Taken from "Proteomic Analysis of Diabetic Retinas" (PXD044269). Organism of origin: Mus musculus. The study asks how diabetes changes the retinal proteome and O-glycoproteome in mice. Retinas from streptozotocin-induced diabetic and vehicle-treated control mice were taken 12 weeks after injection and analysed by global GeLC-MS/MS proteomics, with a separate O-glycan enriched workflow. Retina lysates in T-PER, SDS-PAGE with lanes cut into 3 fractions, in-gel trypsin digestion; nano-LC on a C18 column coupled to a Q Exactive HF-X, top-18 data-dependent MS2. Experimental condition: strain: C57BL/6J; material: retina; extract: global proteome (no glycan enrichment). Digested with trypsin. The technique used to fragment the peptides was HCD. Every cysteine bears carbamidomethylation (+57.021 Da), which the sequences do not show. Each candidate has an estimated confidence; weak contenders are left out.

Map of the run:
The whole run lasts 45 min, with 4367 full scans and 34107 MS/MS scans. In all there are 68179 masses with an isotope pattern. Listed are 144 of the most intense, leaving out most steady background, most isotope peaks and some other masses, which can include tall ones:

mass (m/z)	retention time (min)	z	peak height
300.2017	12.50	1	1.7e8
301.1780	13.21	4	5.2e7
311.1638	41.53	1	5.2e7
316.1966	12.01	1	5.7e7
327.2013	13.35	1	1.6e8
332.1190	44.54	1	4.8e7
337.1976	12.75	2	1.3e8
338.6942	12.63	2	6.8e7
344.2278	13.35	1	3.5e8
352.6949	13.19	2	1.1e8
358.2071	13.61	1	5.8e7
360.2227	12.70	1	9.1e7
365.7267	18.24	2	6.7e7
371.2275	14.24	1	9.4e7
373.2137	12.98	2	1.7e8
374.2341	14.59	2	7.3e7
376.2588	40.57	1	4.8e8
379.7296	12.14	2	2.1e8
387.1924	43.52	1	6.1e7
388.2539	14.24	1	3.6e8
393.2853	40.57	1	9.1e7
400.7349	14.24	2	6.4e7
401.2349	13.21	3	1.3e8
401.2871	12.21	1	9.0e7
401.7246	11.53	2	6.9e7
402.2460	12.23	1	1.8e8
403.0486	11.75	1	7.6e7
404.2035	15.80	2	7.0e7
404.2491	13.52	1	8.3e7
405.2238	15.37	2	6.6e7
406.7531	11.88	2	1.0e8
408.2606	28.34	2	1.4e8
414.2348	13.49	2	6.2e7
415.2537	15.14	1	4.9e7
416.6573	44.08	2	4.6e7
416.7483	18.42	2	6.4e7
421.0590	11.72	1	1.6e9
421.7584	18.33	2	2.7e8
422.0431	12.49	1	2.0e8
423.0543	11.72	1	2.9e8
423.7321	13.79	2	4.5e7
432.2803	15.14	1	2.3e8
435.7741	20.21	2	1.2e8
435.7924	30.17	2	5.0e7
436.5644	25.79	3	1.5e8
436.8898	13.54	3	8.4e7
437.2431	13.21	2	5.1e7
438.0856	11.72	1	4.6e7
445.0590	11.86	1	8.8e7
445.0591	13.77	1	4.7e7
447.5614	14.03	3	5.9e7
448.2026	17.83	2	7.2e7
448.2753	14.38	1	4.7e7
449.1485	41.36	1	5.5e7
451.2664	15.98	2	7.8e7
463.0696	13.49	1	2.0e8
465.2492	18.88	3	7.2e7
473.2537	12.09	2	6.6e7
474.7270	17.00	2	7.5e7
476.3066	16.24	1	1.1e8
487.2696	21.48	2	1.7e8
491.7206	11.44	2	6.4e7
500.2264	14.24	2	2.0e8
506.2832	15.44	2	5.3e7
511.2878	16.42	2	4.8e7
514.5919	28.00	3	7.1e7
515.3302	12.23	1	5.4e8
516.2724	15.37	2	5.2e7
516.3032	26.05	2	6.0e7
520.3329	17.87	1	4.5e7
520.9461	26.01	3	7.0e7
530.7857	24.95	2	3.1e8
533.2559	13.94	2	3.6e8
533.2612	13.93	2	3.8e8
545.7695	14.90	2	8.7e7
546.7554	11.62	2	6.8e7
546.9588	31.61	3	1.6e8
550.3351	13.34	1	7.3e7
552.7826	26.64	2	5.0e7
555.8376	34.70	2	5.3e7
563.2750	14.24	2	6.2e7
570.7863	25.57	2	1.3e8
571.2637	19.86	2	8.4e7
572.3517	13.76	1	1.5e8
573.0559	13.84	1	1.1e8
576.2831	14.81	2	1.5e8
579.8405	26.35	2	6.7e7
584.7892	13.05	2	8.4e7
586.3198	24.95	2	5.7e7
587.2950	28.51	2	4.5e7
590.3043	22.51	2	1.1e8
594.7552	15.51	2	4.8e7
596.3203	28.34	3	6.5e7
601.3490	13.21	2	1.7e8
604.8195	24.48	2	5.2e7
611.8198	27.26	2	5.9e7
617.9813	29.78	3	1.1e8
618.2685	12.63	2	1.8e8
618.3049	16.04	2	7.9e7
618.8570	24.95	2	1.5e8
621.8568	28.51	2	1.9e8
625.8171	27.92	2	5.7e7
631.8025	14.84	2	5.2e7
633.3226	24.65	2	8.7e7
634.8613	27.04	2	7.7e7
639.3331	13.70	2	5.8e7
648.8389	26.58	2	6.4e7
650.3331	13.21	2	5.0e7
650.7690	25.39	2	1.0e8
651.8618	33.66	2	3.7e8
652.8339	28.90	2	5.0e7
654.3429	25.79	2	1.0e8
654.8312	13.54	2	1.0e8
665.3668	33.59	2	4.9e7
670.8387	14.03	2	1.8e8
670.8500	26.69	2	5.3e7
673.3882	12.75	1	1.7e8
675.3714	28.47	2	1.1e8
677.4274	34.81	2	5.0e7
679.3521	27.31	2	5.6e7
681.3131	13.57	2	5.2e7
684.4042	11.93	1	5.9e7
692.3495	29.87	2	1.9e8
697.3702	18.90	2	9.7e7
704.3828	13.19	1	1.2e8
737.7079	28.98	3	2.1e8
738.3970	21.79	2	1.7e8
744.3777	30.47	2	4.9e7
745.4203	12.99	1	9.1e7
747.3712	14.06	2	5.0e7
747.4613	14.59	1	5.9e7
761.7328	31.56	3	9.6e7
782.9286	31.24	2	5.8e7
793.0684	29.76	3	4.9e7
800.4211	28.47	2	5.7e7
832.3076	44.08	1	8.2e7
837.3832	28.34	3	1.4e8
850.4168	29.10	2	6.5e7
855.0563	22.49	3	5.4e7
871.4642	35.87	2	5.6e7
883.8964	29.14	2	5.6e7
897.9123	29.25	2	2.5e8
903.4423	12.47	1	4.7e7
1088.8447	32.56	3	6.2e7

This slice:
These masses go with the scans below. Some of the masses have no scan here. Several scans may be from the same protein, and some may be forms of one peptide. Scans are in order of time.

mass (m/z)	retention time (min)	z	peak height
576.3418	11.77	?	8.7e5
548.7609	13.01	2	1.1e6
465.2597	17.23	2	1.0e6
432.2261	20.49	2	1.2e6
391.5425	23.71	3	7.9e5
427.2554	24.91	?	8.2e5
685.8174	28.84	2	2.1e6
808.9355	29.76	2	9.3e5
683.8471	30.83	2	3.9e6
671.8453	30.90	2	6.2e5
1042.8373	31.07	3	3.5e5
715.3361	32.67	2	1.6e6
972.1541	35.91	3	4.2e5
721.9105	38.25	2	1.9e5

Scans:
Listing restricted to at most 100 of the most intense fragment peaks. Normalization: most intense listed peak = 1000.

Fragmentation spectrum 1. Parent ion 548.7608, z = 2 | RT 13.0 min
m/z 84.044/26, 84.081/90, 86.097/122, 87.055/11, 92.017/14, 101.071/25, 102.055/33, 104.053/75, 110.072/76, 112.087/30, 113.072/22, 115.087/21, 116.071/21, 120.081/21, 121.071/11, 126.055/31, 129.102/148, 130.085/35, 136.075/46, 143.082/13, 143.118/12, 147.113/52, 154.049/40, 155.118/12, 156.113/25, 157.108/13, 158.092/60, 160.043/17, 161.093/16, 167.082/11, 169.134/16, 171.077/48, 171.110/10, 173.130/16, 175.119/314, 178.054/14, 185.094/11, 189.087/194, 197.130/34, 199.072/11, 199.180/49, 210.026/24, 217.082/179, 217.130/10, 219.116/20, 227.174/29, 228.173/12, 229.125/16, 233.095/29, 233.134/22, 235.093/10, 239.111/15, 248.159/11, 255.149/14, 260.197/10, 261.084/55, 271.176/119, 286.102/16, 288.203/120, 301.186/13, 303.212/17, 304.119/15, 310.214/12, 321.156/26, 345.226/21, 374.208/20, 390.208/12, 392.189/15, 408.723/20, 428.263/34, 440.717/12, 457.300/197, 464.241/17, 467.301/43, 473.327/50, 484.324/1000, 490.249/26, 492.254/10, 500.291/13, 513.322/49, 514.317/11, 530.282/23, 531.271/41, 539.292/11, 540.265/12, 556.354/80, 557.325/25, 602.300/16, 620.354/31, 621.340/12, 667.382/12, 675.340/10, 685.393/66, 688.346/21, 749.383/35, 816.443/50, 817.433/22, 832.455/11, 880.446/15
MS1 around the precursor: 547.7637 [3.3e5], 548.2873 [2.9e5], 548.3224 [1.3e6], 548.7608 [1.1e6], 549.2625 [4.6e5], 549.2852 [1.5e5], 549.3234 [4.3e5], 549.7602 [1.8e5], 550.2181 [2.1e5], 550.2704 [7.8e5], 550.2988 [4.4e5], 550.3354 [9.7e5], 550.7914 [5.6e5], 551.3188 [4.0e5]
Annotated peaks: [(147.113, "y1"), (303.212, "y2"), (473.327, "y4"), (620.354, "y5"), (749.383, "y6"), (880.446, "y7"), (440.717, "y7(2+)"), (217.082, "b2"), (129.102, "y1-H2O"), (130.085, "y1-NH3"), (556.354, "y5-CH4SO"), (816.443, "y7-CH4SO"), (408.723, "y7-CH4SO(2+)"), (199.072, "b2-H2O"), (189.087, "a2"), (84.044, "Imm-E-H2O"), (84.081, "Imm-K-NH3"), (86.097, "Imm-L/I"), (102.055, "Imm-E"), (104.053, "Imm-M"), (112.087, "Imm-R-NH3")]
Top candidate: SEMEM(ox)GLRK (prob. 0.95)

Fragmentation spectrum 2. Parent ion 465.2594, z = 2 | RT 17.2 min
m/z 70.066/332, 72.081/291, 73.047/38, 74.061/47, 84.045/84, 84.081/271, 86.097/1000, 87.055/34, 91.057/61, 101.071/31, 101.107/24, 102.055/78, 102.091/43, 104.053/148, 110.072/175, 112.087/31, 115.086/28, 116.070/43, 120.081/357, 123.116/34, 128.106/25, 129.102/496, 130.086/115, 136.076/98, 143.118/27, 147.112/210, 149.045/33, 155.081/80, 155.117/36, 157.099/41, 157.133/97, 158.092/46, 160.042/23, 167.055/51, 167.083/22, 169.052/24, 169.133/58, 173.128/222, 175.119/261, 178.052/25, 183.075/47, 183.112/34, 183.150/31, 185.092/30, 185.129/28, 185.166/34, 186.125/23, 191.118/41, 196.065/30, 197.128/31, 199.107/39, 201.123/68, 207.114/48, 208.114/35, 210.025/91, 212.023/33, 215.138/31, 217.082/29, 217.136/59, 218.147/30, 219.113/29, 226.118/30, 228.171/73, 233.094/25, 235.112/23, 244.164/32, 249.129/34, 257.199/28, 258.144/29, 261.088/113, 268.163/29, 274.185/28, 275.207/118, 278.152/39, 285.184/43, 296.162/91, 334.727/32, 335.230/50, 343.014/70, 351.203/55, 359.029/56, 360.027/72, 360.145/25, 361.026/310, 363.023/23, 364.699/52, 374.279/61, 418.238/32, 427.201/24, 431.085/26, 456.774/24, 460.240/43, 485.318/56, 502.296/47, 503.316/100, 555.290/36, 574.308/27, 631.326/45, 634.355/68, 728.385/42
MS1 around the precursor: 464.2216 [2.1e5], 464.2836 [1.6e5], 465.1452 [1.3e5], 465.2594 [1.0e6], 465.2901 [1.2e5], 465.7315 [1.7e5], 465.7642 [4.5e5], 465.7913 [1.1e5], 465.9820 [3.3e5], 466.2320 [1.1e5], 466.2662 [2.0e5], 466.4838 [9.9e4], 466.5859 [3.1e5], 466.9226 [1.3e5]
Annotated peaks: [(147.112, "y1"), (275.207, "y2"), (374.279, "y3"), (503.316, "y4"), (634.355, "y5"), (183.075, "b2"), (296.162, "b3"), (427.201, "b4"), (129.102, "y1-H2O"), (130.086, "y1-NH3"), (257.199, "y2-H2O"), (278.152, "b3-H2O"), (84.045, "a1"), (155.081, "a2"), (268.163, "a3"), (72.081, "Imm-V"), (84.081, "Imm-K-NH3"), (86.097, "Imm-L/I"), (101.071, "Imm-Q"), (101.107, "Imm-K"), (102.055, "Imm-E"), (104.053, "Imm-M")]
Top candidate: (pyro)-QALMEVKK (prob. 0.99)

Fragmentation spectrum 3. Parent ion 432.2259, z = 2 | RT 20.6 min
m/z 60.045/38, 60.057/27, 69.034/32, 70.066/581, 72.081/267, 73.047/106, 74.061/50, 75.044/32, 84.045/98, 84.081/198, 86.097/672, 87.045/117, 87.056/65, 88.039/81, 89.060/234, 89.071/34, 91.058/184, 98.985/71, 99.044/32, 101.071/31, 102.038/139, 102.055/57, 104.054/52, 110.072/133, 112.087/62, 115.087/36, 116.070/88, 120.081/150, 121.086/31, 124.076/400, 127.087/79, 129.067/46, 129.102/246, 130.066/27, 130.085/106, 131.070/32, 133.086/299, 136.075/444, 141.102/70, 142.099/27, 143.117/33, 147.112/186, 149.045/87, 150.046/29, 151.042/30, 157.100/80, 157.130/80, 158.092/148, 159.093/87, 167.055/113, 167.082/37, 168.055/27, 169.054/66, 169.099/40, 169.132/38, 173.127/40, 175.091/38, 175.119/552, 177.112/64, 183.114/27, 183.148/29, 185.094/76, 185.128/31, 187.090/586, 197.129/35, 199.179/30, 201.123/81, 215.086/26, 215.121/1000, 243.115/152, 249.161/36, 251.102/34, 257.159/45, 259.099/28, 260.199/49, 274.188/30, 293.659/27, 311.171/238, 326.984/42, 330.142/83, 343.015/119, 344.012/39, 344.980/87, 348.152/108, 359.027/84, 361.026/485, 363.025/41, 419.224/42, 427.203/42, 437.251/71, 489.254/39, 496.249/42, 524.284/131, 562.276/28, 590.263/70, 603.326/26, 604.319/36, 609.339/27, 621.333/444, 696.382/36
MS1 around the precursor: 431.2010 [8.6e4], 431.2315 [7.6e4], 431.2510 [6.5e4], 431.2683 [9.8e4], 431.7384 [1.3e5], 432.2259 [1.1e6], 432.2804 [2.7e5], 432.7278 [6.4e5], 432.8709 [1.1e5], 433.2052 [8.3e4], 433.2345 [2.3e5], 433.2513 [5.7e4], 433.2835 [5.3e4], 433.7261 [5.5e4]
Annotated peaks: none
Top candidate: not identified

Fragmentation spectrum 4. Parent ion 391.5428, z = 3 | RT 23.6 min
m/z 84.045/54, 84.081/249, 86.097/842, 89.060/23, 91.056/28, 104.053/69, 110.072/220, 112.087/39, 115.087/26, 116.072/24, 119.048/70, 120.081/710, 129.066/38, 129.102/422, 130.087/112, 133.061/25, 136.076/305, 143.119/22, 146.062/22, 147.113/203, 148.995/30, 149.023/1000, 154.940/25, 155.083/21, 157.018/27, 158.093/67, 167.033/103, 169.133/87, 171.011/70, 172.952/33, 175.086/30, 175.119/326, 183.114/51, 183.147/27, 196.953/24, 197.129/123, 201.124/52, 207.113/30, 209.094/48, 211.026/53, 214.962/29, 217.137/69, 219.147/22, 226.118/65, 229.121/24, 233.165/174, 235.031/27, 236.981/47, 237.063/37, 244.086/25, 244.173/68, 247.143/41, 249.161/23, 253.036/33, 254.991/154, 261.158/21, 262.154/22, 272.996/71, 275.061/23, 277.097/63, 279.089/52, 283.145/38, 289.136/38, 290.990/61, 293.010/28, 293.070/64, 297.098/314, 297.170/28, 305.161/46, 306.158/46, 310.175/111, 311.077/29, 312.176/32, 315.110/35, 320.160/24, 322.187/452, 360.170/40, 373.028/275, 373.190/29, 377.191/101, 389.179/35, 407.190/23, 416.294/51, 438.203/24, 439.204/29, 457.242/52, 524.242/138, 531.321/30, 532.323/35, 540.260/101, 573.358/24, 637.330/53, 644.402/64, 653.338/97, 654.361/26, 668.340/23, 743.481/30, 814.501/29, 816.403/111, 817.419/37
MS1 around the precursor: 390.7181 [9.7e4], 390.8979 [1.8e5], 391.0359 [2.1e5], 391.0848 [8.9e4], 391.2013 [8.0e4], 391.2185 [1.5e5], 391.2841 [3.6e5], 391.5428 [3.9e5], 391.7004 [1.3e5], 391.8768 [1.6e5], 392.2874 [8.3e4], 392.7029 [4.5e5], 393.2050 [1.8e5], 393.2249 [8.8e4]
Annotated peaks: [(175.119, "y1"), (306.158, "y2"), (377.191, "y3"), (540.260, "y4"), (653.338, "y5"), (816.403, "y6"), (229.121, "b2"), (158.093, "y1-NH3"), (289.136, "y2-NH3"), (360.170, "y3-NH3"), (201.124, "a2"), (407.190, "int DKY"), (84.081, "Imm-K-NH3"), (86.097, "Imm-L/I"), (104.053, "Imm-M"), (112.087, "Imm-R-NH3"), (136.076, "Imm-Y")]
Top candidate: IDKYLYAMR (prob. 0.99)

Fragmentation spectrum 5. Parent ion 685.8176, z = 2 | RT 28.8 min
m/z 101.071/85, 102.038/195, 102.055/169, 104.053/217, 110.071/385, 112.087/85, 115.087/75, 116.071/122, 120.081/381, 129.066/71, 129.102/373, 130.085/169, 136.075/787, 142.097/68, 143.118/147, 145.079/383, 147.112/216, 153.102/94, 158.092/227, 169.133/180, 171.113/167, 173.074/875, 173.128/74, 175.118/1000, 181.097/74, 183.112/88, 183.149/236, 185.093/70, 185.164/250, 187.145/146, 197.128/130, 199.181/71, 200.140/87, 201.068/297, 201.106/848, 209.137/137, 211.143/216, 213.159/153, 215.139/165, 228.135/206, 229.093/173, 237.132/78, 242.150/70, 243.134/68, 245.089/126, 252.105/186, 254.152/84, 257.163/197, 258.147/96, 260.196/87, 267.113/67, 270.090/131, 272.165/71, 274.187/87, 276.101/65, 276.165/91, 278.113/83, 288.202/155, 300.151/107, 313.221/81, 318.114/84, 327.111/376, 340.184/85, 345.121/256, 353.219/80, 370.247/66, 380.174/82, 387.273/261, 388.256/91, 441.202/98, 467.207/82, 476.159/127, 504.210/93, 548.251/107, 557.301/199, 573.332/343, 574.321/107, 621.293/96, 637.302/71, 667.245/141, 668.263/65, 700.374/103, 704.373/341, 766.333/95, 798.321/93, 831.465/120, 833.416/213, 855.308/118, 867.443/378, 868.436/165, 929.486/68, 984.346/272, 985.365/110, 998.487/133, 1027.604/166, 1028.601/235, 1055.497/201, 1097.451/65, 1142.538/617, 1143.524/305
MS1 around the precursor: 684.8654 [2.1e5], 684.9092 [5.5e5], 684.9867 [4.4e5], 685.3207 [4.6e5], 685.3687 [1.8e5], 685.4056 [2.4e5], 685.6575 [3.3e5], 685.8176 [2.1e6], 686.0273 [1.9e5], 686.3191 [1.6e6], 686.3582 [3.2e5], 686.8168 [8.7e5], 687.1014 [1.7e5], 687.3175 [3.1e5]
Annotated peaks: [(175.118, "y1"), (274.187, "y2"), (387.273, "y3"), (573.332, "y5"), (704.373, "y6"), (867.443, "y7"), (998.487, "y8"), (1055.497, "y9"), (667.245, "b6"), (855.308, "b8"), (984.346, "b9"), (1097.451, "b10"), (158.092, "y1-NH3"), (257.163, "y2-NH3"), (370.247, "y3-NH3"), (183.112, "b2-CH4SO"), (102.055, "Imm-E"), (104.053, "Imm-M"), (112.087, "Imm-R-NH3"), (136.075, "Imm-Y")]
Top candidate: M(ox)VS(-h2o)GMYMGELVR (prob. 0.30) or another sequence or form (prob. 0.70)

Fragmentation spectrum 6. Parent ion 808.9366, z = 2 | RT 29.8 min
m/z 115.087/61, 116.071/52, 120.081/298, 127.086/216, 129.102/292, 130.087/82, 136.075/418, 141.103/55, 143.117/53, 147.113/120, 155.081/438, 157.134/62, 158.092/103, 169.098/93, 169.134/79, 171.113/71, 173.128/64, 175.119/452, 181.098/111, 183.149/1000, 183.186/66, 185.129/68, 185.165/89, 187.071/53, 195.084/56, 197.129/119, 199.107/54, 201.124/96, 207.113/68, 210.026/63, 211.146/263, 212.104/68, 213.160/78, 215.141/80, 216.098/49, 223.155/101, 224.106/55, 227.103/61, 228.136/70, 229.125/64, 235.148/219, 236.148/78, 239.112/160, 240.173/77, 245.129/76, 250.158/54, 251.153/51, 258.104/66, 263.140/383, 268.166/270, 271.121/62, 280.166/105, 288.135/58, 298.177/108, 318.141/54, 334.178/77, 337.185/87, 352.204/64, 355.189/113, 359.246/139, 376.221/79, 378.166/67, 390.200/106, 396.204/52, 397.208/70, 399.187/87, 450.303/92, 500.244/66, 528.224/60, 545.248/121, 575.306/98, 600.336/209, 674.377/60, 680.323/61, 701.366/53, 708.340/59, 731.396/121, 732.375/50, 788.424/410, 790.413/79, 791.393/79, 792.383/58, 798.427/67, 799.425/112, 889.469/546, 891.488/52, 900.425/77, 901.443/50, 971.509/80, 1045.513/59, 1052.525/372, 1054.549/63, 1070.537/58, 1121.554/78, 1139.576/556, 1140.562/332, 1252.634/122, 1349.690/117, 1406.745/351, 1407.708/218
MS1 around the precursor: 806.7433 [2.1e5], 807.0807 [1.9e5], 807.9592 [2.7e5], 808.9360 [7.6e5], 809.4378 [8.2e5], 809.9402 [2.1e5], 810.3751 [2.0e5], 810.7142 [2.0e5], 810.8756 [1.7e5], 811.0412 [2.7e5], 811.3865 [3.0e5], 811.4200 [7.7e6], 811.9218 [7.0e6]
Annotated peaks: [(175.119, "y1"), (359.246, "y3"), (575.306, "y5"), (674.377, "y6"), (731.396, "y7"), (788.424, "y8"), (889.469, "y9"), (1052.525, "y10"), (1139.576, "y11"), (1252.634, "y12"), (1349.690, "y13"), (1406.745, "y14"), (211.146, "b2"), (268.166, "b3"), (158.092, "y1-NH3"), (229.125, "y2-NH3"), (1121.554, "y11-H2O"), (250.158, "b3-H2O"), (183.149, "a2"), (240.173, "a3"), (127.086, "int GP-CO"), (143.117, "int IG-CO"), (155.081, "int GP"), (157.134, "int LA-CO"), (171.113, "int IG"), (173.128, "int LS-CO"), (185.129, "int LA"), (201.124, "int LS"), (216.098, "int TGG"), (280.166, "int PLS-H2O"), (298.177, "int PLS"), (136.075, "Imm-Y")]
Top candidate: PIGPLSYTGGVSELAR (prob. 0.99)

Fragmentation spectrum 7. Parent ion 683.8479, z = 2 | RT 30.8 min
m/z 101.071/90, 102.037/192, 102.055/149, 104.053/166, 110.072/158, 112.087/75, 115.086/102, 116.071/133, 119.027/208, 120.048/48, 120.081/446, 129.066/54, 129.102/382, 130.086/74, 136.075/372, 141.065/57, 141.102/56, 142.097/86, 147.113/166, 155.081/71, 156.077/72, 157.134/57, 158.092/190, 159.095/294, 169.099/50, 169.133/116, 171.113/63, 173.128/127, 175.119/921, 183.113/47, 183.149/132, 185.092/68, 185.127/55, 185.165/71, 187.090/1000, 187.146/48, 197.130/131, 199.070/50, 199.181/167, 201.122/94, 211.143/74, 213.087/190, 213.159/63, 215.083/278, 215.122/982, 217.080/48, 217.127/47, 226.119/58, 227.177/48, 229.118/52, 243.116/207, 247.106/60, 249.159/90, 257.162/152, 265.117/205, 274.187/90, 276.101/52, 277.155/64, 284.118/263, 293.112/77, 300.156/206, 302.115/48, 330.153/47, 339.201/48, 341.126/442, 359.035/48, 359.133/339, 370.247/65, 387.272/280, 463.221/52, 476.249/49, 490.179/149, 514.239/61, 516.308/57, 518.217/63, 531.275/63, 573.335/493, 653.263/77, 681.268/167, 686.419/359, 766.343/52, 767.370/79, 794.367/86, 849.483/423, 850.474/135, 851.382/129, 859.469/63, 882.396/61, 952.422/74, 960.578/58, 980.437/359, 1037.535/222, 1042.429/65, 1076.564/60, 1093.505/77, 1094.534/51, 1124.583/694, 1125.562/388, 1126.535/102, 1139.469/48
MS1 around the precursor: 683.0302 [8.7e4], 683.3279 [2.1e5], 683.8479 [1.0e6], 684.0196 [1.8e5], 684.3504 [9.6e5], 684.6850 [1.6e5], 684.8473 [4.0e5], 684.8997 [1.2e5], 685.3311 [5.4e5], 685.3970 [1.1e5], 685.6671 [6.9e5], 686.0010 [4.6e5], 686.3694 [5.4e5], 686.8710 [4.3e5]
Annotated peaks: none
Top candidate: unidentified

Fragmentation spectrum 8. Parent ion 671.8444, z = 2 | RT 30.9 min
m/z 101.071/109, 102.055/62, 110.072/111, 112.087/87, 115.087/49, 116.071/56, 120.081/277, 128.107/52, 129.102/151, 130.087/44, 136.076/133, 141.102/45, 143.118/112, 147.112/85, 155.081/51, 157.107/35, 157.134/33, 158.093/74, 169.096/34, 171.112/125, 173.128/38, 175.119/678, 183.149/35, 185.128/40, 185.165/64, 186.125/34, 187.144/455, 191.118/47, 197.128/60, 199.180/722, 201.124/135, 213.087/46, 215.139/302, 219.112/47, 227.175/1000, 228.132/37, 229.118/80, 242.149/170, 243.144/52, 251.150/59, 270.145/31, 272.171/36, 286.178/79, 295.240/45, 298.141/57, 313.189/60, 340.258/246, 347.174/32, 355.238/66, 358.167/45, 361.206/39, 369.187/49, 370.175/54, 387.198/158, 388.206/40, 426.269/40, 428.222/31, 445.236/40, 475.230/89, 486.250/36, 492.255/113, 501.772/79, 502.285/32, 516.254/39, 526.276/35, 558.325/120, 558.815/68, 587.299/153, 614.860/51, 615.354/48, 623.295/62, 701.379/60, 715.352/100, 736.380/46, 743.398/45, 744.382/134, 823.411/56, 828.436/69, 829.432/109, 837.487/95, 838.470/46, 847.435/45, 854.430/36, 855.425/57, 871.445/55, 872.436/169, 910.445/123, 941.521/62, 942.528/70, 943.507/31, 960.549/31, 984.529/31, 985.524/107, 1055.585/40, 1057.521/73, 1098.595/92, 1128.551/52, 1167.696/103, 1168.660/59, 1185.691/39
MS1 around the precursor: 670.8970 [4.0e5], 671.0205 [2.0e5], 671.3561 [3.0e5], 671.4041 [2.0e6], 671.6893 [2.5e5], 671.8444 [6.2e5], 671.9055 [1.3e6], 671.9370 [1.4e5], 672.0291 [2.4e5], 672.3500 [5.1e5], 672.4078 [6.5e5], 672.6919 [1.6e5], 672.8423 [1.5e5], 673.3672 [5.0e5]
Annotated peaks: [(175.119, "y1"), (492.255, "y4"), (623.295, "y5"), (736.380, "y6"), (823.411, "y7"), (910.445, "y8"), (1057.521, "y9"), (1128.551, "y10"), (215.139, "b2"), (286.178, "b3"), (157.107, "y1-H2O"), (158.093, "y1-NH3"), (475.230, "y4-NH3"), (197.128, "b2-H2O"), (187.144, "a2"), (112.087, "Imm-R-NH3"), (120.081, "Imm-F"), (136.076, "Imm-Y")]
Top candidate: TLAFSSIMPGYR (prob. 0.99)

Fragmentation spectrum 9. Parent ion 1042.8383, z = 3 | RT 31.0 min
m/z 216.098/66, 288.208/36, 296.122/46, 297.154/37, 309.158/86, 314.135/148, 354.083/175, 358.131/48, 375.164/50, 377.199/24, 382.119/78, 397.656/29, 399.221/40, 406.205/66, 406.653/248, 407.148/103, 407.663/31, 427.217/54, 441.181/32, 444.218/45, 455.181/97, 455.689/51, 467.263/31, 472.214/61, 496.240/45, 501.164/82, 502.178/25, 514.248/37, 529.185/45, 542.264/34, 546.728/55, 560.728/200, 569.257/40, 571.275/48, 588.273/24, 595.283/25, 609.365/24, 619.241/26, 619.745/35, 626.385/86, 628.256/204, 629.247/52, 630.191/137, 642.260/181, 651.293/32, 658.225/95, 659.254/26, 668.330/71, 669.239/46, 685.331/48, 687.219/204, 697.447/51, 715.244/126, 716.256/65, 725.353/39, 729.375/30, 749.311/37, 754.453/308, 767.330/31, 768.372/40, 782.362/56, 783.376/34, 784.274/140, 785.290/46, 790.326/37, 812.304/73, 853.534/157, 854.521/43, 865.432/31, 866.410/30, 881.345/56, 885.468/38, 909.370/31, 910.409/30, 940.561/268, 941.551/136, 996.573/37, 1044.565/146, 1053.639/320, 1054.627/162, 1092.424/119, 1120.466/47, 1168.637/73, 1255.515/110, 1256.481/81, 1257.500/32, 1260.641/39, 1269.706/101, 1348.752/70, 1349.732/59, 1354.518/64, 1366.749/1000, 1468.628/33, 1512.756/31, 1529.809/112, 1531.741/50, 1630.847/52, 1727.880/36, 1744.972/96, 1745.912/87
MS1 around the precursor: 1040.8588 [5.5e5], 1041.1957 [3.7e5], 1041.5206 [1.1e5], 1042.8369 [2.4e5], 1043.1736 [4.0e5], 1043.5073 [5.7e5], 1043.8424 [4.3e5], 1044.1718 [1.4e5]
Annotated peaks: [(288.208, "y2"), (697.447, "y7"), (754.453, "y8"), (853.534, "y9"), (940.561, "y10"), (1053.639, "y11"), (1269.706, "y13"), (1366.749, "y14"), (1529.809, "y15"), (382.119, "b3"), (529.185, "b4"), (658.225, "b5"), (715.244, "b6"), (358.131, "b6(2+)"), (812.304, "b7"), (406.653, "b7(2+)"), (909.370, "b8"), (455.181, "b8(2+)"), (1120.466, "b10"), (560.728, "b10(2+)"), (642.260, "b11(2+)"), (609.365, "y6-NH3"), (1348.752, "y14-H2O"), (1349.732, "y14-NH3"), (1727.880, "y17-NH3"), (397.656, "b7-H2O(2+)"), (790.326, "b14-H2O(2+)"), (216.098, "int NT"), (296.122, "int PTD-H2O"), (297.154, "int AGPA"), (314.135, "int PTD"), (375.164, "int PNY"), (406.205, "int PPPN"), (427.217, "int PTDL"), (514.248, "int PTDLS"), (588.273, "int PNYVN"), (685.331, "int PPNYVN")]
Top candidate: M(ox)D(-h2o)HFEGPPPNYVNTYPTDLSVGAGPAILR (prob. 0.85) or another sequence or form (prob. 0.15)

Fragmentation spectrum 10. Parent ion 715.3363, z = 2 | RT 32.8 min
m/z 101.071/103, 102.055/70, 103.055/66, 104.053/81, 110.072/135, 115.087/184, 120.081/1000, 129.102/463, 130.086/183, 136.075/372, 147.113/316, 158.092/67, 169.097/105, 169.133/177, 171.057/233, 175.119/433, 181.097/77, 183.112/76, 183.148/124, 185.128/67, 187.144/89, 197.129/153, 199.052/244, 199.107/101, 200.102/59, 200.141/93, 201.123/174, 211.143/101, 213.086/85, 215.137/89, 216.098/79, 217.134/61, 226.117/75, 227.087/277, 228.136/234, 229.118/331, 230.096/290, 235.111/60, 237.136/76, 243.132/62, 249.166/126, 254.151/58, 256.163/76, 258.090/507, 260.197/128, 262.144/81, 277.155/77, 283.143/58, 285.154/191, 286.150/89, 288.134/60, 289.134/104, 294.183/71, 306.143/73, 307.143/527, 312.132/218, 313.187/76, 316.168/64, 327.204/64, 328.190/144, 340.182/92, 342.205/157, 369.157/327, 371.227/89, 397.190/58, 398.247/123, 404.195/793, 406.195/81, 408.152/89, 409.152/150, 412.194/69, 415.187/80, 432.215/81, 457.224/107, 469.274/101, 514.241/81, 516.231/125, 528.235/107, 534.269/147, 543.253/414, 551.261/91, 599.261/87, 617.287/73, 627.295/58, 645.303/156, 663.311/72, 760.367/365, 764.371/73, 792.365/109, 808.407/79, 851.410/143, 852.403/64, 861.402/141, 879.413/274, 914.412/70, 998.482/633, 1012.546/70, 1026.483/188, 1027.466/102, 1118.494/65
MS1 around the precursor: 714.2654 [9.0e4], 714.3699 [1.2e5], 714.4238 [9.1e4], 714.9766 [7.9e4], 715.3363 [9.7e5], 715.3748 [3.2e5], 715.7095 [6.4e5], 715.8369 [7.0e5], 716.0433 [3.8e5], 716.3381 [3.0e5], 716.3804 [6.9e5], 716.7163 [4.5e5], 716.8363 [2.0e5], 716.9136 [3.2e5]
Annotated peaks: [(147.113, "y1"), (307.143, "y2"), (404.195, "y3"), (551.261, "y4"), (645.303, "b6"), (792.365, "b7"), (879.413, "b8"), (1026.483, "b9"), (129.102, "y1-H2O"), (130.086, "y1-NH3"), (289.134, "y2-H2O"), (528.235, "y9-NH3(2+)"), (181.097, "b2-CH4SO"), (227.087, "b2-H2O"), (294.183, "b3-CH4SO"), (397.190, "b4-H2O"), (627.295, "b6-H2O"), (861.402, "b8-H2O"), (851.410, "a8"), (998.482, "a9"), (288.134, "int GFT(-h2o)"), (104.053, "Imm-M"), (120.081, "Imm-F")]
Top candidate: M(ox)PLGFT(-h2o)FSFPCK (prob. 0.40) or M(ox)PLGFTFS(-h2o)FPCK (prob. 0.15) or another sequence or form (prob. 0.45)
Positional isomers that this scan does not fully resolve.

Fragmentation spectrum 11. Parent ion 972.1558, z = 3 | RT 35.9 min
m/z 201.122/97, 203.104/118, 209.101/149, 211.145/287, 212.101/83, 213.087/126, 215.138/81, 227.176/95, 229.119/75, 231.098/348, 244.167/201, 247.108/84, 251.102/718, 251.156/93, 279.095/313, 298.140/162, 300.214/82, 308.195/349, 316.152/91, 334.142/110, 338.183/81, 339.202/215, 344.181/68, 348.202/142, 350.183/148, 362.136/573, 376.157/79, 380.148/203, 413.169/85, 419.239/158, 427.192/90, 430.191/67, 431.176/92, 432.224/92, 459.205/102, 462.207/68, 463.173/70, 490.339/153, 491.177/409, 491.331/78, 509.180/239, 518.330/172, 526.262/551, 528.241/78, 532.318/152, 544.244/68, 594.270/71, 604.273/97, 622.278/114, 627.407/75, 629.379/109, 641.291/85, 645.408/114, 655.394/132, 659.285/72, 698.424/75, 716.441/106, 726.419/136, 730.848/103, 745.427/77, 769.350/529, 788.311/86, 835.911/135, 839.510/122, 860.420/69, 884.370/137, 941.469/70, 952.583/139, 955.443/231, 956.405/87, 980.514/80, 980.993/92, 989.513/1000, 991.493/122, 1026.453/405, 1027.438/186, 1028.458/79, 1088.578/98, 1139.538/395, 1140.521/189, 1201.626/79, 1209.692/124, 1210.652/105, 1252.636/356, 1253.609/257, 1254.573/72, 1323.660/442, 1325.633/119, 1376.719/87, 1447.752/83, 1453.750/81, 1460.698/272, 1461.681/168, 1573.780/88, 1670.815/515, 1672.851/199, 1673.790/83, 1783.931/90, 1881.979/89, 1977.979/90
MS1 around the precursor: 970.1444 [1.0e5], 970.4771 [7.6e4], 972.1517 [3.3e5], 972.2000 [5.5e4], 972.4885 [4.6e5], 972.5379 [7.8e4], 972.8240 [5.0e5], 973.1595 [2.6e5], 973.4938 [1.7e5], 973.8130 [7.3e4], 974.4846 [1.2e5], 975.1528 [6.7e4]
Annotated peaks: [(338.183, "y2"), (526.262, "y4"), (641.291, "y5"), (769.350, "y6"), (884.370, "y7"), (1026.453, "y9"), (1139.538, "y10"), (1252.636, "y11"), (1323.660, "y12"), (1460.698, "y13"), (730.848, "y13(2+)"), (1573.780, "y14"), (1783.931, "y16"), (989.513, "y18(2+)"), (279.095, "b2"), (380.148, "b3"), (509.180, "b4"), (622.278, "b5"), (980.514, "b18(2+)"), (980.993, "y18-NH3(2+)"), (362.136, "b3-H2O"), (491.177, "b4-H2O"), (604.273, "b5-H2O"), (251.102, "a2"), (201.122, "int SI"), (203.104, "int TE-CO"), (209.101, "int HA"), (211.145, "int IP"), (213.087, "int TE-H2O"), (227.176, "int LL"), (229.119, "int ID"), (231.098, "int TE"), (298.140, "int IDS-H2O"), (308.195, "int IPP"), (316.152, "int IDS"), (344.181, "int TEI"), (348.202, "int PLH"), (419.239, "int PLHA"), (459.205, "int TEID"), (629.379, "int PLPLHA"), (645.408, "int PLHALL"), (655.394, "int PPLPLH")]
Top candidate: DYTEIDSIPPLPLHALLAADQDTSYR (prob. 0.99)

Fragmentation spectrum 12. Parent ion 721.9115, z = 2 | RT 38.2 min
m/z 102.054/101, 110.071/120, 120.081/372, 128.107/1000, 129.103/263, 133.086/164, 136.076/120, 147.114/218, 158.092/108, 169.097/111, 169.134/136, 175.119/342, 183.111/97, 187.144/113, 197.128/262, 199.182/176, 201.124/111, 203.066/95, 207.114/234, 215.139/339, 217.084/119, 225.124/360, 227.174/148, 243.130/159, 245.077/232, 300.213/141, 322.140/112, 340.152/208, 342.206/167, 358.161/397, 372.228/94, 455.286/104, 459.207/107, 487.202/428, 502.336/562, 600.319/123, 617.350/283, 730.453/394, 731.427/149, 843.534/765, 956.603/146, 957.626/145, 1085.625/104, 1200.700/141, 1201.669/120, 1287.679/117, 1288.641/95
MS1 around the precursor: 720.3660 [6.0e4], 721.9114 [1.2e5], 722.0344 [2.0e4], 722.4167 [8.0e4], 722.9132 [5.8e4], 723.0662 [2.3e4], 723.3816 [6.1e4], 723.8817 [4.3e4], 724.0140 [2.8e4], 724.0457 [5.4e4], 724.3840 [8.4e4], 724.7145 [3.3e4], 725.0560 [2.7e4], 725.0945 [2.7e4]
Annotated peaks: [(175.119, "y1"), (502.336, "y4"), (617.350, "y5"), (730.453, "y6"), (843.534, "y7"), (956.603, "y8"), (1200.700, "y10"), (243.130, "b2"), (358.161, "b3"), (487.202, "b4"), (158.092, "y1-NH3"), (372.228, "y3-NH3"), (225.124, "b2-H2O"), (340.152, "b3-H2O"), (128.107, "a1"), (215.139, "a2"), (459.207, "a4"), (199.182, "int IL-CO"), (203.066, "int SD"), (217.084, "int DE-CO"), (227.174, "int IL"), (245.077, "int DE"), (455.286, "int ILID"), (102.054, "Imm-E")]
Top candidate: (ac)-LSDEILIDILTR (prob. 0.90)

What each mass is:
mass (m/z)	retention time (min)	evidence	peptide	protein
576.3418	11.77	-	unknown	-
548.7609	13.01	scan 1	SEMEM(ox)GLRK	Hk1
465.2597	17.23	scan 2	(pyro)-QALMEVKK	Hk1
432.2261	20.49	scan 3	unknown	-
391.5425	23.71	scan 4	IDKYLYAMR	Hk1
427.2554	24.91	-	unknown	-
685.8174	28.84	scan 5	M(ox)VS(-h2o)GMYMGELVR (only a guess)	Hk1, if the peptide is right
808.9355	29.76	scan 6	PIGPLSYTGGVSELAR	Dmxl2
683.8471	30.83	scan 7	unknown	-
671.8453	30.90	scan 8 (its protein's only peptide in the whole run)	TLAFSSIMPGYR	Plch2 (rests on one peptide)
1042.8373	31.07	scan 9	M(ox)D(-h2o)HFEGPPPNYVNTYPTDLSVGAGPAILR	Dmxl2
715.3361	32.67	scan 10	M(ox)PLGFT(-h2o)FSFPCK (only a guess)	Hk1, if the peptide is right
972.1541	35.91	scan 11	DYTEIDSIPPLPLHALLAADQDTSYR	Dmxl2
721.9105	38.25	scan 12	(ac)-LSDEILIDILTR	Hk1

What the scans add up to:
- Scans 1, 2, 4 and 12: 4 peptides of Hexokinase-1 (Hk1, P17710). These scans cover residues 78-98, 538-545 and 549-557 of its 974 residues. Scans 5 and 10 may belong here too.
- Scans 6, 9 and 11: 3 peptides of DmX-like protein 2 (Dmxl2, Q8BPN8). These scans cover residues 731-746, 1418-1443 and 2557-2585 of its 3032 residues.